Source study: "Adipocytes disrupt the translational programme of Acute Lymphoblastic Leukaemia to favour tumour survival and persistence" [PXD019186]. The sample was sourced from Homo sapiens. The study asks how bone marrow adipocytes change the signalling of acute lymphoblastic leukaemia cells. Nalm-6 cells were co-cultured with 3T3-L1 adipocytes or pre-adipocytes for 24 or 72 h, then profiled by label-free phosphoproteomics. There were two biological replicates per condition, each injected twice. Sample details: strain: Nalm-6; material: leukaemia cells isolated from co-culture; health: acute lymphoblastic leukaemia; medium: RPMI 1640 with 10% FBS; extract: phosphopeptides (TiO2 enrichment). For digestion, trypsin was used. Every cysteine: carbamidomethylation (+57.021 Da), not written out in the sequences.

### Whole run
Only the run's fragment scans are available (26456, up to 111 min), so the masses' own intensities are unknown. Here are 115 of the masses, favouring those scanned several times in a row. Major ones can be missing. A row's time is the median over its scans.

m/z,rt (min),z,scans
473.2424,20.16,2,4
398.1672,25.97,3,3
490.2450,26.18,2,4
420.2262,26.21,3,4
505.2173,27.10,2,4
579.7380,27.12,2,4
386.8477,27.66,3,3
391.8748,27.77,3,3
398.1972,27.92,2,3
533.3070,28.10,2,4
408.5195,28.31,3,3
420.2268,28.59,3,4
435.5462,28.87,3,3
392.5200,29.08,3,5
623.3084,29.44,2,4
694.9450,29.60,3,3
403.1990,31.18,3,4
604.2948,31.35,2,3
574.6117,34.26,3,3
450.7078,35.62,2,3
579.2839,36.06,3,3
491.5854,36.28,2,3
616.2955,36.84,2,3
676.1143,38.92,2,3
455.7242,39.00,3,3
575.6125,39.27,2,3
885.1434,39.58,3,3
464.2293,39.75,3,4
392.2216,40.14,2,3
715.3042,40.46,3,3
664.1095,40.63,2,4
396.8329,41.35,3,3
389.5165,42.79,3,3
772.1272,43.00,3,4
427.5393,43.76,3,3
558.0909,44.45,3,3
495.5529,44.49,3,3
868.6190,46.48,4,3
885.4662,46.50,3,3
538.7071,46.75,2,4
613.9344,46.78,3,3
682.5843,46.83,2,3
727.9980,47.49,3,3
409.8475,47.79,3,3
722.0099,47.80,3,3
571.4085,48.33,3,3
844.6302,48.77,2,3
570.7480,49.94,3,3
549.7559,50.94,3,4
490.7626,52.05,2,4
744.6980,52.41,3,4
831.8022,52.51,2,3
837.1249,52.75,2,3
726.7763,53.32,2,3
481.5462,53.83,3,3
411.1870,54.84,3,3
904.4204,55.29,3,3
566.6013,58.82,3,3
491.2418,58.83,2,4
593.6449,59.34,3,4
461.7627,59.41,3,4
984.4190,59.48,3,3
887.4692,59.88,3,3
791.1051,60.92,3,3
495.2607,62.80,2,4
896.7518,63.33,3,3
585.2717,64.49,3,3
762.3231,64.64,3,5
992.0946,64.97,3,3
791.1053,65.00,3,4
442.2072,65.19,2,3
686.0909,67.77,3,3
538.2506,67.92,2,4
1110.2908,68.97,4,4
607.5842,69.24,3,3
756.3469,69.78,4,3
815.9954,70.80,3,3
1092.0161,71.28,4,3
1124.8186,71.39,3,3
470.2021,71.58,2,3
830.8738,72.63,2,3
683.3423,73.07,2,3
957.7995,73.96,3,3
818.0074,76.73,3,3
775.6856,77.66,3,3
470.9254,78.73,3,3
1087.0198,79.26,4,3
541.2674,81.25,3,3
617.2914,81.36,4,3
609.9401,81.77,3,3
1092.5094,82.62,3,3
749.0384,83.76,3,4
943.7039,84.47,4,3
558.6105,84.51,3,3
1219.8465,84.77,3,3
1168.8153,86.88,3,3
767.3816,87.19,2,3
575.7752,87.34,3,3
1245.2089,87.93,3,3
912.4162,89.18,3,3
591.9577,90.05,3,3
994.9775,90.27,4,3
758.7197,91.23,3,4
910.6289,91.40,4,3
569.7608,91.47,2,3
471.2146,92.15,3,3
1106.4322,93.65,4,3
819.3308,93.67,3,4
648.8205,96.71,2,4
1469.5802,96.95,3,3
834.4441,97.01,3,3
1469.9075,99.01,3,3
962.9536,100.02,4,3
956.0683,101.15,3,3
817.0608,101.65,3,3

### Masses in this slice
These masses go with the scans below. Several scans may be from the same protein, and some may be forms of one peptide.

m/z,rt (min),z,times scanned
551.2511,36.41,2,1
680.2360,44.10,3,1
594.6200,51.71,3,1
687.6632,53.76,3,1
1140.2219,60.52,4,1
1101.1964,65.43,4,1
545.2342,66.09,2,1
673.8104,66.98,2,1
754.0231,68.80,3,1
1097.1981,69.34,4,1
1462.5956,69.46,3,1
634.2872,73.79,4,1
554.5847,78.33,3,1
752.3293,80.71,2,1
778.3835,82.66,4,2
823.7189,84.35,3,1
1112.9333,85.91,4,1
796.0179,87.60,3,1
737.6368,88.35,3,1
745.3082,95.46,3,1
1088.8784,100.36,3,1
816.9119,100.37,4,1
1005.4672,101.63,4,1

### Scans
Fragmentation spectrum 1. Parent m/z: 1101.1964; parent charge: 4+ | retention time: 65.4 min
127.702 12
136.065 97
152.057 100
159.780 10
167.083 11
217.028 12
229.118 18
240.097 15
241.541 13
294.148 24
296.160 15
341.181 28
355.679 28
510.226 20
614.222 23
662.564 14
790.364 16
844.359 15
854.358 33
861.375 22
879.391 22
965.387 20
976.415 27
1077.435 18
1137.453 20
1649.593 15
Best hit: QSGLYDSQNPPTVNNCAQDRES[Phospho]PDGSYTEEQSQESEM[Oxidation]K - 25%; alternatively QS[Phospho]GLYDSQNPPTVNNCAQDRESPDGSYTEEQSQESEM[Oxidation]K - 5%; alternatively QSGLYDSQNPPTVNNCAQDRESPDGS[Phospho]YTEEQSQESEM[Oxidation]K - 5%; alternatively QSGLYDSQNPPT[Phospho]VNNCAQDRESPDGSYTEEQSQESEM[Oxidation]K - 5%; alternatively other - 60%
Same sequence; the site is what is uncertain.
Fragment matches, taking the likeliest candidate:
mz,ion
294.15,y2
296.16,PPT internal
510.23,y4
854.36,y7
861.38,b8-H2O
879.39,b8
965.39,y8-NH3
976.42,b9-NH3

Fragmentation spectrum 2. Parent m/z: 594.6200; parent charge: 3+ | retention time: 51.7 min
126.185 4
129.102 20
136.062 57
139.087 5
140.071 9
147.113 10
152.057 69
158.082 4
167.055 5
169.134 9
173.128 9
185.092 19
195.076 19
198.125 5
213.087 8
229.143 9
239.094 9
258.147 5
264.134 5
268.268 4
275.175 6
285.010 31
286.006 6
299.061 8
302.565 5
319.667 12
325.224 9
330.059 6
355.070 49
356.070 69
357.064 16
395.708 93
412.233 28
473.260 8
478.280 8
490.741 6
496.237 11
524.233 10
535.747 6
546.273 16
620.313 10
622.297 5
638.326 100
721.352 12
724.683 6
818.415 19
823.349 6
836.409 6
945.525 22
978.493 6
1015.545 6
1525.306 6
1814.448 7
Best hit: ETDPVKS[Phospho]PPLPEHQK - 65%; alternatively ET[Phospho]DPVKSPPLPEHQK - 20%
Same sequence; the site is what is uncertain.
Fragment matches, taking the likeliest candidate:
mz,ion
129.10,y1-H2O
147.11,y1
213.09,b2-H2O
258.15,y2-NH3
275.18,y2
319.67,y5^2
325.22,PVK internal
412.23,y3
473.26,y8^2
524.23,b5-H2O
620.31,y5-H2O
638.33,y5
836.41,b8-H3PO4
945.53,y8

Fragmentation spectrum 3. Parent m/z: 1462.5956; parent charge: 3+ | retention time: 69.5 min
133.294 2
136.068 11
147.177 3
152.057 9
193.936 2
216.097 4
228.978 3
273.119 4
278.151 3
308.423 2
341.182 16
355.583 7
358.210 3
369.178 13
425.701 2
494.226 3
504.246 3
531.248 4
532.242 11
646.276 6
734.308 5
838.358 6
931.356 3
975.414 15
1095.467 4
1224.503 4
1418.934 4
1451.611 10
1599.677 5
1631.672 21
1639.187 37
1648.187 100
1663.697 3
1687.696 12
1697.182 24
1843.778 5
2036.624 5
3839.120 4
Best hit: QSGLYDSQNPPTVNNCAQDRES[Phospho]PDGSYTEEQSQESEMK - 40%; alternatively QSGLYDSQNPPTVNNCAQDRESPDGS[Phospho]YTEEQSQESEMK - 10%; alternatively other - 50%
Same sequence; the site is what is uncertain.
Fragment matches, taking the likeliest candidate:
mz,ion
216.10,b2
273.12,b3
278.15,y2
369.18,b4-NH3
494.23,y4
531.25,b5-H2O
532.24,b5-NH3
646.28,b6-H2O
838.36,y7
975.41,b9-H2O
1095.47,y9
1224.50,y10
1599.68,y28-H3PO4^2
1648.19,y29-H3PO4^2
1697.18,y29^2

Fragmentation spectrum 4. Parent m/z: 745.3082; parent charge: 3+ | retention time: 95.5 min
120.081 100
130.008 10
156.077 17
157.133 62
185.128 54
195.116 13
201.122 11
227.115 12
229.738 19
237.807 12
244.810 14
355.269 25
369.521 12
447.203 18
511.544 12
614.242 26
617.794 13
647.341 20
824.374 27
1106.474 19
Best hit: ALASNTSFFSGCS[Phospho]PIEEEAH - 80%; alternatively other - 20%
Fragment matches:
mz,ion
120.08,imm F
156.08,y1
157.13,a2
185.13,b2
227.12,y2
447.20,y8-H3PO4^2
614.24,y5
824.37,y7

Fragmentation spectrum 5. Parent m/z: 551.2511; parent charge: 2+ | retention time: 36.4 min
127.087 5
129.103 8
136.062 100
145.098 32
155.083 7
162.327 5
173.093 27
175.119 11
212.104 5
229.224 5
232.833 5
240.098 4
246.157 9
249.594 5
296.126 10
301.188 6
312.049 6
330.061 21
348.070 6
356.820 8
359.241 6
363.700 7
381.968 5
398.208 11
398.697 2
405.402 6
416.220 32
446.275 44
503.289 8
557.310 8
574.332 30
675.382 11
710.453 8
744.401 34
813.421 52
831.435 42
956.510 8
Best hit: ATSS[Phospho]TQSLAR - 95%
Fragment matches:
mz,ion
145.10,a2
155.08,b2-H2O
173.09,b2
175.12,y1
246.16,y2
359.24,y3
416.22,y8-H3PO4^2
446.28,y4
557.31,y5-NH3
574.33,y5
675.38,y6
744.40,y7-H3PO4
831.44,y8-H3PO4

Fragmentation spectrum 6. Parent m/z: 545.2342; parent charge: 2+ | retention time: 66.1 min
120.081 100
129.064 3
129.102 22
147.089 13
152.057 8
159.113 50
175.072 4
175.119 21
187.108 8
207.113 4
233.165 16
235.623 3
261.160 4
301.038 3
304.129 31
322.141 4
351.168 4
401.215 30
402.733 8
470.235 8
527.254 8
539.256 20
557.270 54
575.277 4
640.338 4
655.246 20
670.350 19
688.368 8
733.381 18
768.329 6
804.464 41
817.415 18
Best hit: SSFLSS[Phospho]PER - 98%
Fragment matches:
mz,ion
120.08,imm F
175.07,b2
175.12,y1
233.17,FL-CO internal
235.62,y4-H3PO4^2
261.16,FL internal
304.13,b3-H2O
322.14,b3
401.22,y3
470.24,y4-H3PO4
557.27,y5-H3PO4
655.25,y5
670.35,y6-H3PO4
768.33,y6
817.42,y7-H3PO4

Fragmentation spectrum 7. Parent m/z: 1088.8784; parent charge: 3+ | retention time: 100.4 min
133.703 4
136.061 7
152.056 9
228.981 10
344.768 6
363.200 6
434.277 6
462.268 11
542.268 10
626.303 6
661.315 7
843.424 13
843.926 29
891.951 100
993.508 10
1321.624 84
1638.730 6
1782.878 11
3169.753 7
Best hit: [Gln->pyro-Glu]-QKS[Phospho]PPAAVAVAVSAAAPPPAVPCAPAENAPAPAR - 50%; alternatively [Gln->pyro-Glu]-QKSPPAAVAVAVS[Phospho]AAAPPPAVPCAPAENAPAPAR - 5%; alternatively other - 45%
Same sequence; the site is what is uncertain.
Fragment matches, taking the likeliest candidate:
mz,ion
363.20,APPP internal
462.27,PPPAV internal
542.27,b11^2
626.30,b13-H2O^2
661.32,y13^2
843.42,y17^2
891.95,y18^2
993.51,y10
1321.62,y13
1782.88,y18

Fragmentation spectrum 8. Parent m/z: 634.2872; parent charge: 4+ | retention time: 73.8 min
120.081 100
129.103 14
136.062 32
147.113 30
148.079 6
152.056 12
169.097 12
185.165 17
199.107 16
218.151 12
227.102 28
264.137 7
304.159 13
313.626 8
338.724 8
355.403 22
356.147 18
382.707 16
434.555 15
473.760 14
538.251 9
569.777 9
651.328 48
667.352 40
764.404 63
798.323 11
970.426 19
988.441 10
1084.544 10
Best hit: APVPSTCSSTFPEELS[Phospho]PPSHQAK - 90%
Fragment matches:
mz,ion
120.08,imm F
129.10,y1-H2O
147.11,y1
169.10,b2
199.11,PE-CO internal
218.15,y2
227.10,PE internal
356.15,PEE internal
382.71,y7^2
473.76,y9-H3PO4^2
651.33,y12-H3PO4^2
667.35,y6
764.40,y7
970.43,b10-H2O
988.44,b10

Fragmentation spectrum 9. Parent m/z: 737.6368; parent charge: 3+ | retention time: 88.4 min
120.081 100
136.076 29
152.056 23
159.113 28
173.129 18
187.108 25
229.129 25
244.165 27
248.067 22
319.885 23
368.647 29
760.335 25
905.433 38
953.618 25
Best hit: SVASNQS[Phospho]EM[Oxidation]EFSSLQDMPK - 25%; alternatively SVAS[Phospho]NQSEM[Oxidation]EFSSLQDMPK - 25%; alternatively other - 50%
Same sequence; the site is what is uncertain.
Fragment matches, taking the likeliest candidate:
mz,ion
120.08,imm F
159.11,a2
187.11,b2
244.17,y2
905.43,y8

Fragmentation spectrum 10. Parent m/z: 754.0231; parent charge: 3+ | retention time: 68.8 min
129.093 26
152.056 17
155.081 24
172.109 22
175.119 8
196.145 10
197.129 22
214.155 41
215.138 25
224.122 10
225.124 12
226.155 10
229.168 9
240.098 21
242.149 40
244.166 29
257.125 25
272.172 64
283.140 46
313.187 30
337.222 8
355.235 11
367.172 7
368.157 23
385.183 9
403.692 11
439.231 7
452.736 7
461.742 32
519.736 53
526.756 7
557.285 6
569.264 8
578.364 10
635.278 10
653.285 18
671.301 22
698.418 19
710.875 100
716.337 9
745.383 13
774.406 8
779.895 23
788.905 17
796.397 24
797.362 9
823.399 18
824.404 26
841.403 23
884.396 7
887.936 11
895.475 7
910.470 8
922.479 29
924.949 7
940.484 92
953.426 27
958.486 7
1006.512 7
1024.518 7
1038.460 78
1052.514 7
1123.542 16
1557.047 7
Best hit: VAPGPSSGSTPGQVPGSSALSS[Phospho]PR - 70%; alternatively VAPGPSSGSTPGQVPGSSALS[Phospho]SPR - 15%; alternatively other - 15%
Same sequence; the site is what is uncertain.
Fragment matches, taking the likeliest candidate:
mz,ion
175.12,y1
272.17,y2
283.14,PGQ internal
519.74,y10^2
569.26,y11^2
653.29,y13-NH3^2
797.36,y7
823.40,b10-H2O
841.40,b10
884.40,y8
940.48,y10-H3PO4
1038.46,y10
1123.54,b13

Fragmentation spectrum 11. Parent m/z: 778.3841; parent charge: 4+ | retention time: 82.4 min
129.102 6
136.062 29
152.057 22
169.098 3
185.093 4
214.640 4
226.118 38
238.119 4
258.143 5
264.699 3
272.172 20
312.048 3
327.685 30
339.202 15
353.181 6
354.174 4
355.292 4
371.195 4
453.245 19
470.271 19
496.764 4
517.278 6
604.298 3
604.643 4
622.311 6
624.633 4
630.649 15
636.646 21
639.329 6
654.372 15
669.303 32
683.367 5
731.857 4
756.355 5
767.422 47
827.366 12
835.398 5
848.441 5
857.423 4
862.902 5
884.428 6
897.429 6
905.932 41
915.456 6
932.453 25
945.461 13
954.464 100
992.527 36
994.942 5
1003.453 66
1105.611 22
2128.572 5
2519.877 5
Best hit: KWPQGAVPQLPPSAPATSEMTTT[Phospho]PERPR - 30%; alternatively KWPQGAVPQLPPSAPATS[Phospho]EMTTTPERPR - 25%; alternatively KWPQGAVPQLPPSAPAT[Phospho]SEMTTTPERPR - 15%; alternatively KWPQGAVPQLPPSAPATSEMT[Phospho]TTPERPR - 10%; alternatively other - 20%
Same sequence; the site is what is uncertain.
Fragment matches, taking the likeliest candidate:
mz,ion
169.10,AP internal
185.09,PS internal
214.64,y3^2
226.12,PQ internal
272.17,y2
327.69,y5^2
339.20,PQL internal
353.18,PPSA internal
354.17,PQGA internal
453.25,PQGAV internal
496.76,b9^2
654.37,y5
669.30,y18^3
767.42,b7
827.37,y14^2
857.42,y16-H3PO4^2
862.90,y15^2
905.93,y17-H3PO4^2
954.46,y18-H3PO4^2
992.53,b9
994.94,y18-NH3^2
1003.45,y18^2
1105.61,b10

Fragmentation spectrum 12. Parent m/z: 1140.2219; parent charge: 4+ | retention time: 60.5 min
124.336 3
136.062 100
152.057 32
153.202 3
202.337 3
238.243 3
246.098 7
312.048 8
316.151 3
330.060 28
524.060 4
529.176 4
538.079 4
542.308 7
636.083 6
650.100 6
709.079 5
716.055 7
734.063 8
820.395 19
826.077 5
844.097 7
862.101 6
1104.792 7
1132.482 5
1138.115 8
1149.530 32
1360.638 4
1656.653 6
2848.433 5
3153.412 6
Best hit: RQSGLYDSQNPPTVNNCAQDRES[Phospho]PDGSYTEEQSQESEM[Oxidation]K - 25%; alternatively RQSGLYDSQNPPTVNNCAQDRESPDGSYTEEQSQES[Phospho]EM[Oxidation]K - 10%; alternatively RQSGLYDSQNPPTVNNCAQDRESPDGSYTEEQS[Phospho]QESEM[Oxidation]K - 5%; alternatively RQSGLYDSQNPPTVNNCAQDRESPDGSY[Phospho]TEEQSQESEM[Oxidation]K - 5%; alternatively other - 55%
Same sequence; the site is what is uncertain.
Fragment matches, taking the likeliest candidate:
mz,ion
542.31,b5
820.40,b7
1132.48,b10-NH3
1149.53,b10
1656.65,y28^2

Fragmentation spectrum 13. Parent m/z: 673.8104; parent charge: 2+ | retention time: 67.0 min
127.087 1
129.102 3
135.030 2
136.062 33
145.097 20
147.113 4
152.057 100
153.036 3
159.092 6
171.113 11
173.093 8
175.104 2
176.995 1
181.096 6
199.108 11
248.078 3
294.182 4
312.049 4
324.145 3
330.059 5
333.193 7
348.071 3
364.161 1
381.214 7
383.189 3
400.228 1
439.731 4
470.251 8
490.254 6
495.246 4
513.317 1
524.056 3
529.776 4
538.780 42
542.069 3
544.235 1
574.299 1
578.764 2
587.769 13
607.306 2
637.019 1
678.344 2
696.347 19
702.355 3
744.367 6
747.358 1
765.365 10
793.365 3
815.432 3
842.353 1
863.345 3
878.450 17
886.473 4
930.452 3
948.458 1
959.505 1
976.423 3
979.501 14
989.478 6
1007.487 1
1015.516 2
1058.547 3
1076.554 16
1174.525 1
Best hit: TAPTLS[Phospho]PEHWK - 99%
Fragment matches:
mz,ion
129.10,y1-H2O
145.10,a2
147.11,y1
159.09,imm W
171.11,PT-CO internal
173.09,b2
181.10,PT-H2O internal
199.11,PT internal
324.15,HW internal
333.19,y2
364.16,PEH internal
383.19,y6-H3PO4^2
439.73,y7-H3PO4^2
470.25,y3
490.25,y8-H3PO4^2
538.78,y9-H3PO4^2
574.30,y10-H3PO4^2
578.76,y9-H2O^2
587.77,y9^2
696.35,y5
765.37,y6-H3PO4
863.35,y6
878.45,y7-H3PO4
976.42,y7
979.50,y8-H3PO4
1076.55,y9-H3PO4
1174.53,y9

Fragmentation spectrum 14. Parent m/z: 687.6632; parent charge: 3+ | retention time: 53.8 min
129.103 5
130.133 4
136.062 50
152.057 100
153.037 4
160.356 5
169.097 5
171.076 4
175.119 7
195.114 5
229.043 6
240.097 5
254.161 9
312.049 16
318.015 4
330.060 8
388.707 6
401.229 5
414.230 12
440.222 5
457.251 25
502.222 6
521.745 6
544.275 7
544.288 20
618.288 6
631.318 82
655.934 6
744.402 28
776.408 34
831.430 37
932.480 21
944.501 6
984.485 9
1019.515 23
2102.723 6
Best hit: RPPGPTTS[Phospho]PASTSLSSPGQR - 70%; alternatively RPPGPTT[Phospho]SPASTSLSSPGQR - 15%; alternatively RPPGPT[Phospho]TSPASTSLSSPGQR - 10%
Same sequence; the site is what is uncertain.
Fragment matches, taking the likeliest candidate:
mz,ion
169.10,PA internal
175.12,y1
195.11,PP internal
254.16,b2
388.71,b8-H3PO4^2
440.22,y4-NH3
457.25,y4
521.75,b10^2
544.29,y5
631.32,y6
744.40,y7
776.41,b8-H3PO4
831.43,y8
932.48,y9
944.50,b10-H3PO4
1019.52,y10

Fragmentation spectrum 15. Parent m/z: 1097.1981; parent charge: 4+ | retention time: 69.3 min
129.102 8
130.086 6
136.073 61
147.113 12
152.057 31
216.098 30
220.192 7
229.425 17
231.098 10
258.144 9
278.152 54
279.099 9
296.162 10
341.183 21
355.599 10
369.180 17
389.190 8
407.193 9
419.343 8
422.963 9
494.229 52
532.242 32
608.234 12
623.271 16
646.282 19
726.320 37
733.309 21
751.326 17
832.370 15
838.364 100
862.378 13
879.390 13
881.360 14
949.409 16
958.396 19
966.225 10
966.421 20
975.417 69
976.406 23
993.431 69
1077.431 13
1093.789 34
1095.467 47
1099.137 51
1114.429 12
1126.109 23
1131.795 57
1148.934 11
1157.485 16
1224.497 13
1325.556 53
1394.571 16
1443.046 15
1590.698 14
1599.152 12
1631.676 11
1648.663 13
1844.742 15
Best hit: QSGLYDSQNPPTVNNCAQDRES[Phospho]PDGSYTEEQSQESEMK - 90%; alternatively QSGLYDSQNPPTVNNCAQDRESPDGS[Phospho]YTEEQSQESEMK - 5%
Same sequence; the site is what is uncertain.
Fragment matches, taking the likeliest candidate:
mz,ion
129.10,y1-H2O
130.09,y1-NH3
136.07,imm Y
147.11,y1
216.10,b2
231.10,TE internal
258.14,SGL internal
278.15,y2
279.10,YD internal
296.16,PPT internal
369.18,b4-NH3
389.19,y3-H2O
407.19,y3
494.23,y4
532.24,b5-NH3
623.27,y5
646.28,b6-H2O
733.31,b7-H2O
751.33,b7
838.36,y7
879.39,b8
949.41,y8-NH3
966.42,y8
975.42,b9-H2O
976.41,b9-NH3
993.43,b9
1095.47,y9
1131.80,y29^3
1148.93,y19^2
1157.49,y20-H3PO4^2
1224.50,y10
1325.56,y11
1443.05,y24^2
1648.66,y28^2
1844.74,y16

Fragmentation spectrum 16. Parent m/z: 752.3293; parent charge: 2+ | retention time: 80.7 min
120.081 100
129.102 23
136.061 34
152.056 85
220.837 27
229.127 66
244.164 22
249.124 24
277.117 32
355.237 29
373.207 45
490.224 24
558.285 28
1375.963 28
Best hit: FEFNQS[Phospho]LGQPEK - 90%
Fragment matches:
mz,ion
120.08,imm F
129.10,y1-H2O
249.12,a2
277.12,b2
373.21,y3
558.29,y5

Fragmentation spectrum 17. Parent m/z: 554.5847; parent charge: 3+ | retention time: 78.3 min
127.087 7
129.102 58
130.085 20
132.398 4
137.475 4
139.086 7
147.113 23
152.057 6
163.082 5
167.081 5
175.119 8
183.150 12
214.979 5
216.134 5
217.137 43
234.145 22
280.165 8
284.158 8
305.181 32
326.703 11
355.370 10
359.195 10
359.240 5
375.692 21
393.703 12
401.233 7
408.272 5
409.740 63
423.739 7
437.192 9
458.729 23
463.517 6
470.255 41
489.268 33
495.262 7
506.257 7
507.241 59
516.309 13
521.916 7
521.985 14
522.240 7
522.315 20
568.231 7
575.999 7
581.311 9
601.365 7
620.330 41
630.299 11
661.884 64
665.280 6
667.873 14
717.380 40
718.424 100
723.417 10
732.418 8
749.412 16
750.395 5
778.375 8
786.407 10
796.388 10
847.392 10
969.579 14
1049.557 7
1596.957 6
Best hit: MLRS[Phospho]PIS[Phospho]PLSDASK - 99%
Fragment matches:
mz,ion
129.10,y1-H2O
130.09,y1-NH3
147.11,y1
216.13,y2-H2O
217.14,a2
234.15,y2
284.16,b5-H3PO4^2
305.18,y3
359.20,y7^2
393.70,y8-H3PO4^2
401.23,b3
437.19,LRS[Phospho] internal
470.26,b4-H3PO4
507.24,y5
568.23,b4
620.33,y6
630.30,b11-H3PO4^2
665.28,b5
717.38,y7
778.38,b6
786.41,y8-H3PO4
847.39,b7-H3PO4

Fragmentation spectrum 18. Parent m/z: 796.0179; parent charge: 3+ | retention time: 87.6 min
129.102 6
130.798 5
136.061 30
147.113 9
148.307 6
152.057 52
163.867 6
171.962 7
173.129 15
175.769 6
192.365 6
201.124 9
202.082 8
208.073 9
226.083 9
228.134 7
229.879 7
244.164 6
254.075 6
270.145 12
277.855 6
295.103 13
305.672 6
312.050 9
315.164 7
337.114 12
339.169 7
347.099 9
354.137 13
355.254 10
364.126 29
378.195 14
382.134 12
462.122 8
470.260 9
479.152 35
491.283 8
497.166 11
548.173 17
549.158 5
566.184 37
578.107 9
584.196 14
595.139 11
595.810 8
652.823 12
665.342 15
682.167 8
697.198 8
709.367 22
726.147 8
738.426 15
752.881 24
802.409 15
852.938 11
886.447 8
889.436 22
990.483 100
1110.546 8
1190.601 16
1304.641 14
Best hit: [Gln->pyro-Glu]-QNS[Phospho]SDSISSLNSITSHSSIGSSK - 80%; alternatively [Gln->pyro-Glu]-QNSS[Phospho]DSISSLNSITSHSSIGSSK - 15%
Same sequence; the site is what is uncertain.
Fragment matches, taking the likeliest candidate:
mz,ion
129.10,y1-H2O
147.11,y1
173.13,SI-CO internal
201.12,SI internal
202.08,NS internal
208.07,b2-H2O
226.08,b2
228.13,LN internal
295.10,b3-H3PO4
315.16,SLN internal
378.20,y4
382.13,b4-H3PO4
491.28,y5
497.17,b5-H3PO4
578.11,b5-NH3
584.20,b6-H3PO4
595.14,b5
595.81,y12^2
652.82,y13^2
665.34,y7
682.17,b6
709.37,y14^2
752.88,y15^2
802.41,y8
852.94,y17^2
889.44,y9
990.48,y10
1190.60,y12
1304.64,y13

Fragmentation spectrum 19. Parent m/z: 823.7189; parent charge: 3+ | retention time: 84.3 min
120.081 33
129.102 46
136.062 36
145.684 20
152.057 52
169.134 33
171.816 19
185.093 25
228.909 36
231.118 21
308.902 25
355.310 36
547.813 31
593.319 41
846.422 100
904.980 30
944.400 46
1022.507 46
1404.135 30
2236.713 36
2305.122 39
Best hit: KSTGSVDYLALDFQPSS[Phospho]PSPHR - 55%; alternatively other - 45%
Fragment matches:
mz,ion
120.08,imm F
231.12,b5^2
593.32,y5
846.42,y8-H3PO4
944.40,y8
1022.51,b10

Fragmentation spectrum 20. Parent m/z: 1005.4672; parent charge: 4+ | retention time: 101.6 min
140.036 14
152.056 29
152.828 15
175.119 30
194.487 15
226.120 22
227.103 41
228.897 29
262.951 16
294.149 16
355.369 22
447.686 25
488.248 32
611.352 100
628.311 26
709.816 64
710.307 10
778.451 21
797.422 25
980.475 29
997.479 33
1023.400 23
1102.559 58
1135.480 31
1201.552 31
Best hit: QSHFPETLGPPSASSPESPVLAASPEPWGPSPAAS[Phospho]PESR - 60%; alternatively other - 40%
Fragment matches:
mz,ion
175.12,y1
447.69,y8^2
488.25,y4
628.31,y6-H3PO4
709.82,y13^2
980.48,y10-H3PO4
997.48,b9
1135.48,y11

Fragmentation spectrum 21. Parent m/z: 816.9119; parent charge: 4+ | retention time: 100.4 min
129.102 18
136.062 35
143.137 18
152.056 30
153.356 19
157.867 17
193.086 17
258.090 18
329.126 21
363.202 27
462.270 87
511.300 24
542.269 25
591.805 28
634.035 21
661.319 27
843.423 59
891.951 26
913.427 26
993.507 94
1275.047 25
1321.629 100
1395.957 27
Best hit: [Gln->pyro-Glu]-QKS[Phospho]PPAAVAVAVSAAAPPPAVPCAPAENAPAPAR - 60%; alternatively other - 40%
Fragment matches:
mz,ion
258.09,PC internal
329.13,PCA internal
363.20,APPP internal
462.27,PPPAV internal
511.30,y5
542.27,b11^2
591.81,b12^2
661.32,y13^2
843.42,y17^2
891.95,y18^2
913.43,b9
993.51,y10
1321.63,y13

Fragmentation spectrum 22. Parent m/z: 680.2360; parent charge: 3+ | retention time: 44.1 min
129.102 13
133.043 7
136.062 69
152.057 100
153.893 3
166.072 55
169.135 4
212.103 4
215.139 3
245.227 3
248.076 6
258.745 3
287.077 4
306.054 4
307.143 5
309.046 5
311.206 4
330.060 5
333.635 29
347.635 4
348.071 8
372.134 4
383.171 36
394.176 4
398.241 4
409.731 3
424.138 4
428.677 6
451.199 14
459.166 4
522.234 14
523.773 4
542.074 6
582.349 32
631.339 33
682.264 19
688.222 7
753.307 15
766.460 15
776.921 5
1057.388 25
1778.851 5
Best hit: PNCSCS[Phospho]PVGSCACAGSCK - 98%
Fragment matches:
mz,ion
129.10,y1-H2O
133.04,imm C(cam)
212.10,b2
307.14,y2
372.13,b3
394.18,y3
451.20,y4
459.17,b4
522.23,y5
682.26,y6
688.22,b6-H3PO4
753.31,y7
1057.39,y10

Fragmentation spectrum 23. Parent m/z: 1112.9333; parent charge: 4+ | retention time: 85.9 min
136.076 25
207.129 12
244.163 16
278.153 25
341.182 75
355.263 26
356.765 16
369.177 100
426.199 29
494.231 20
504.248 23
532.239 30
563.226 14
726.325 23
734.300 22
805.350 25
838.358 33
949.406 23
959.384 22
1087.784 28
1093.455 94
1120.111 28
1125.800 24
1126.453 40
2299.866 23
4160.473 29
Best hit: [Gln->pyro-Glu]-QSGLYDSQNPPTVNNCAQDRES[Phospho]PDGS[Phospho]YTEEQSQESEMK - 15%; alternatively [Gln->pyro-Glu]-QSGLYDSQNPPTVNNCAQDRES[Phospho]PDGSY[Phospho]TEEQSQESEMK - 10%; alternatively [Gln->pyro-Glu]-QSGLYDSQNPPTVNNCAQDRES[Phospho]PDGSYT[Phospho]EEQSQESEMK - 10%; alternatively [Gln->pyro-Glu]-QSGLYDSQNPPT[Phospho]VNNCAQDRES[Phospho]PDGSYTEEQSQESEMK - 10%; alternatively other - 55%
Same sequence; the site is what is uncertain.
Fragment matches, taking the likeliest candidate:
mz,ion
136.08,imm Y
278.15,y2
341.18,a4
369.18,b4
494.23,y4
504.25,a5
532.24,b5
734.30,b7
838.36,y7

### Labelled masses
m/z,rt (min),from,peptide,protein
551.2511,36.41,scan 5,ATSS[Phospho]TQSLAR,NUMA1
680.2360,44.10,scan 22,PNCSCS[Phospho]PVGSCACAGSCK,MT1X
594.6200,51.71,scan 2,ETDPVKS[Phospho]PPLPEHQK (site uncertain),CHAMP1
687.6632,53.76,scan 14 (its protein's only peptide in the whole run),RPPGPTTS[Phospho]PASTSLSSPGQR (site uncertain),PLCB3 (rests on one peptide)
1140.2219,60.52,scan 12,RQSGLYDSQNPPTVNNCAQDRES[Phospho]PDGSYTEEQSQESEM[Oxidation]K (only a guess),"FNBP1, if the peptide is right"
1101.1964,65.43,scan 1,QSGLYDSQNPPTVNNCAQDRES[Phospho]PDGSYTEEQSQESEM[Oxidation]K (only a guess),"FNBP1, if the peptide is right"
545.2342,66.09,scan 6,SSFLSS[Phospho]PER,C2CD3
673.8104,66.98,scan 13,TAPTLS[Phospho]PEHWK,CHAMP1
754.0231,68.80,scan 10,VAPGPSSGSTPGQVPGSSALSS[Phospho]PR (site uncertain),NAV1
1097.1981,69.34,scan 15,QSGLYDSQNPPTVNNCAQDRES[Phospho]PDGSYTEEQSQESEMK (site uncertain),FNBP1
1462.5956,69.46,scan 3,QSGLYDSQNPPTVNNCAQDRES[Phospho]PDGSYTEEQSQESEMK (only a guess),"FNBP1, if the peptide is right"
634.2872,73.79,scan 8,APVPSTCSSTFPEELS[Phospho]PPSHQAK,NUMA1
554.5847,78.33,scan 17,MLRS[Phospho]PIS[Phospho]PLSDASK,AFF3
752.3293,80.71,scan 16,FEFNQS[Phospho]LGQPEK,USP28
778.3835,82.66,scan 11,KWPQGAVPQLPPSAPATSEMTTT[Phospho]PERPR (only a guess),"CAD, if the peptide is right"
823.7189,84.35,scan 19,KSTGSVDYLALDFQPSS[Phospho]PSPHR (uncertain),"GAB2, if the peptide is right"
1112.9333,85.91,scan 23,[Gln->pyro-Glu]-QSGLYDSQNPPTVNNCAQDRES[Phospho]PDGS[Phospho]YTEEQSQESEMK (only a guess),"FNBP1, if the peptide is right"
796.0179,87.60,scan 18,[Gln->pyro-Glu]-QNS[Phospho]SDSISSLNSITSHSSIGSSK (site uncertain),NAV1
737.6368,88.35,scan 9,SVASNQS[Phospho]EM[Oxidation]EFSSLQDMPK (only a guess),"CCAR2, if the peptide is right"
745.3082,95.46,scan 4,ALASNTSFFSGCS[Phospho]PIEEEAH (uncertain),"KIF4A (or a close relative), if the peptide is right"
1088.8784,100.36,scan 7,[Gln->pyro-Glu]-QKS[Phospho]PPAAVAVAVSAAAPPPAVPCAPAENAPAPAR (uncertain),"AFF3, if the peptide is right"
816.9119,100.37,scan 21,[Gln->pyro-Glu]-QKS[Phospho]PPAAVAVAVSAAAPPPAVPCAPAENAPAPAR (uncertain),"AFF3, if the peptide is right"
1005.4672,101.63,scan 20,QSHFPETLGPPSASSPESPVLAASPEPWGPSPAAS[Phospho]PESR (uncertain),"CHAMP1, if the peptide is right"

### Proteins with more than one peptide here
- Scans 2 and 13: 2 peptides of Chromosome alignment-maintaining phosphoprotein 1 (CHAMP1, Q96JM3). These scans cover residues 102-116 and 400-410 of its 812 residues. Scan 20 may belong here too.
- Scans 5 and 8: 2 peptides of Nuclear mitotic apparatus protein 1 (NUMA1, Q14980). These scans cover residues 154-176 and 1850-1859 of its 2115 residues.
- Scans 10 and 18: 2 peptides of Neuron navigator 1 (NAV1, Q8NEY1). These scans cover residues 1179-1201 and 1361-1384 of its 1877 residues.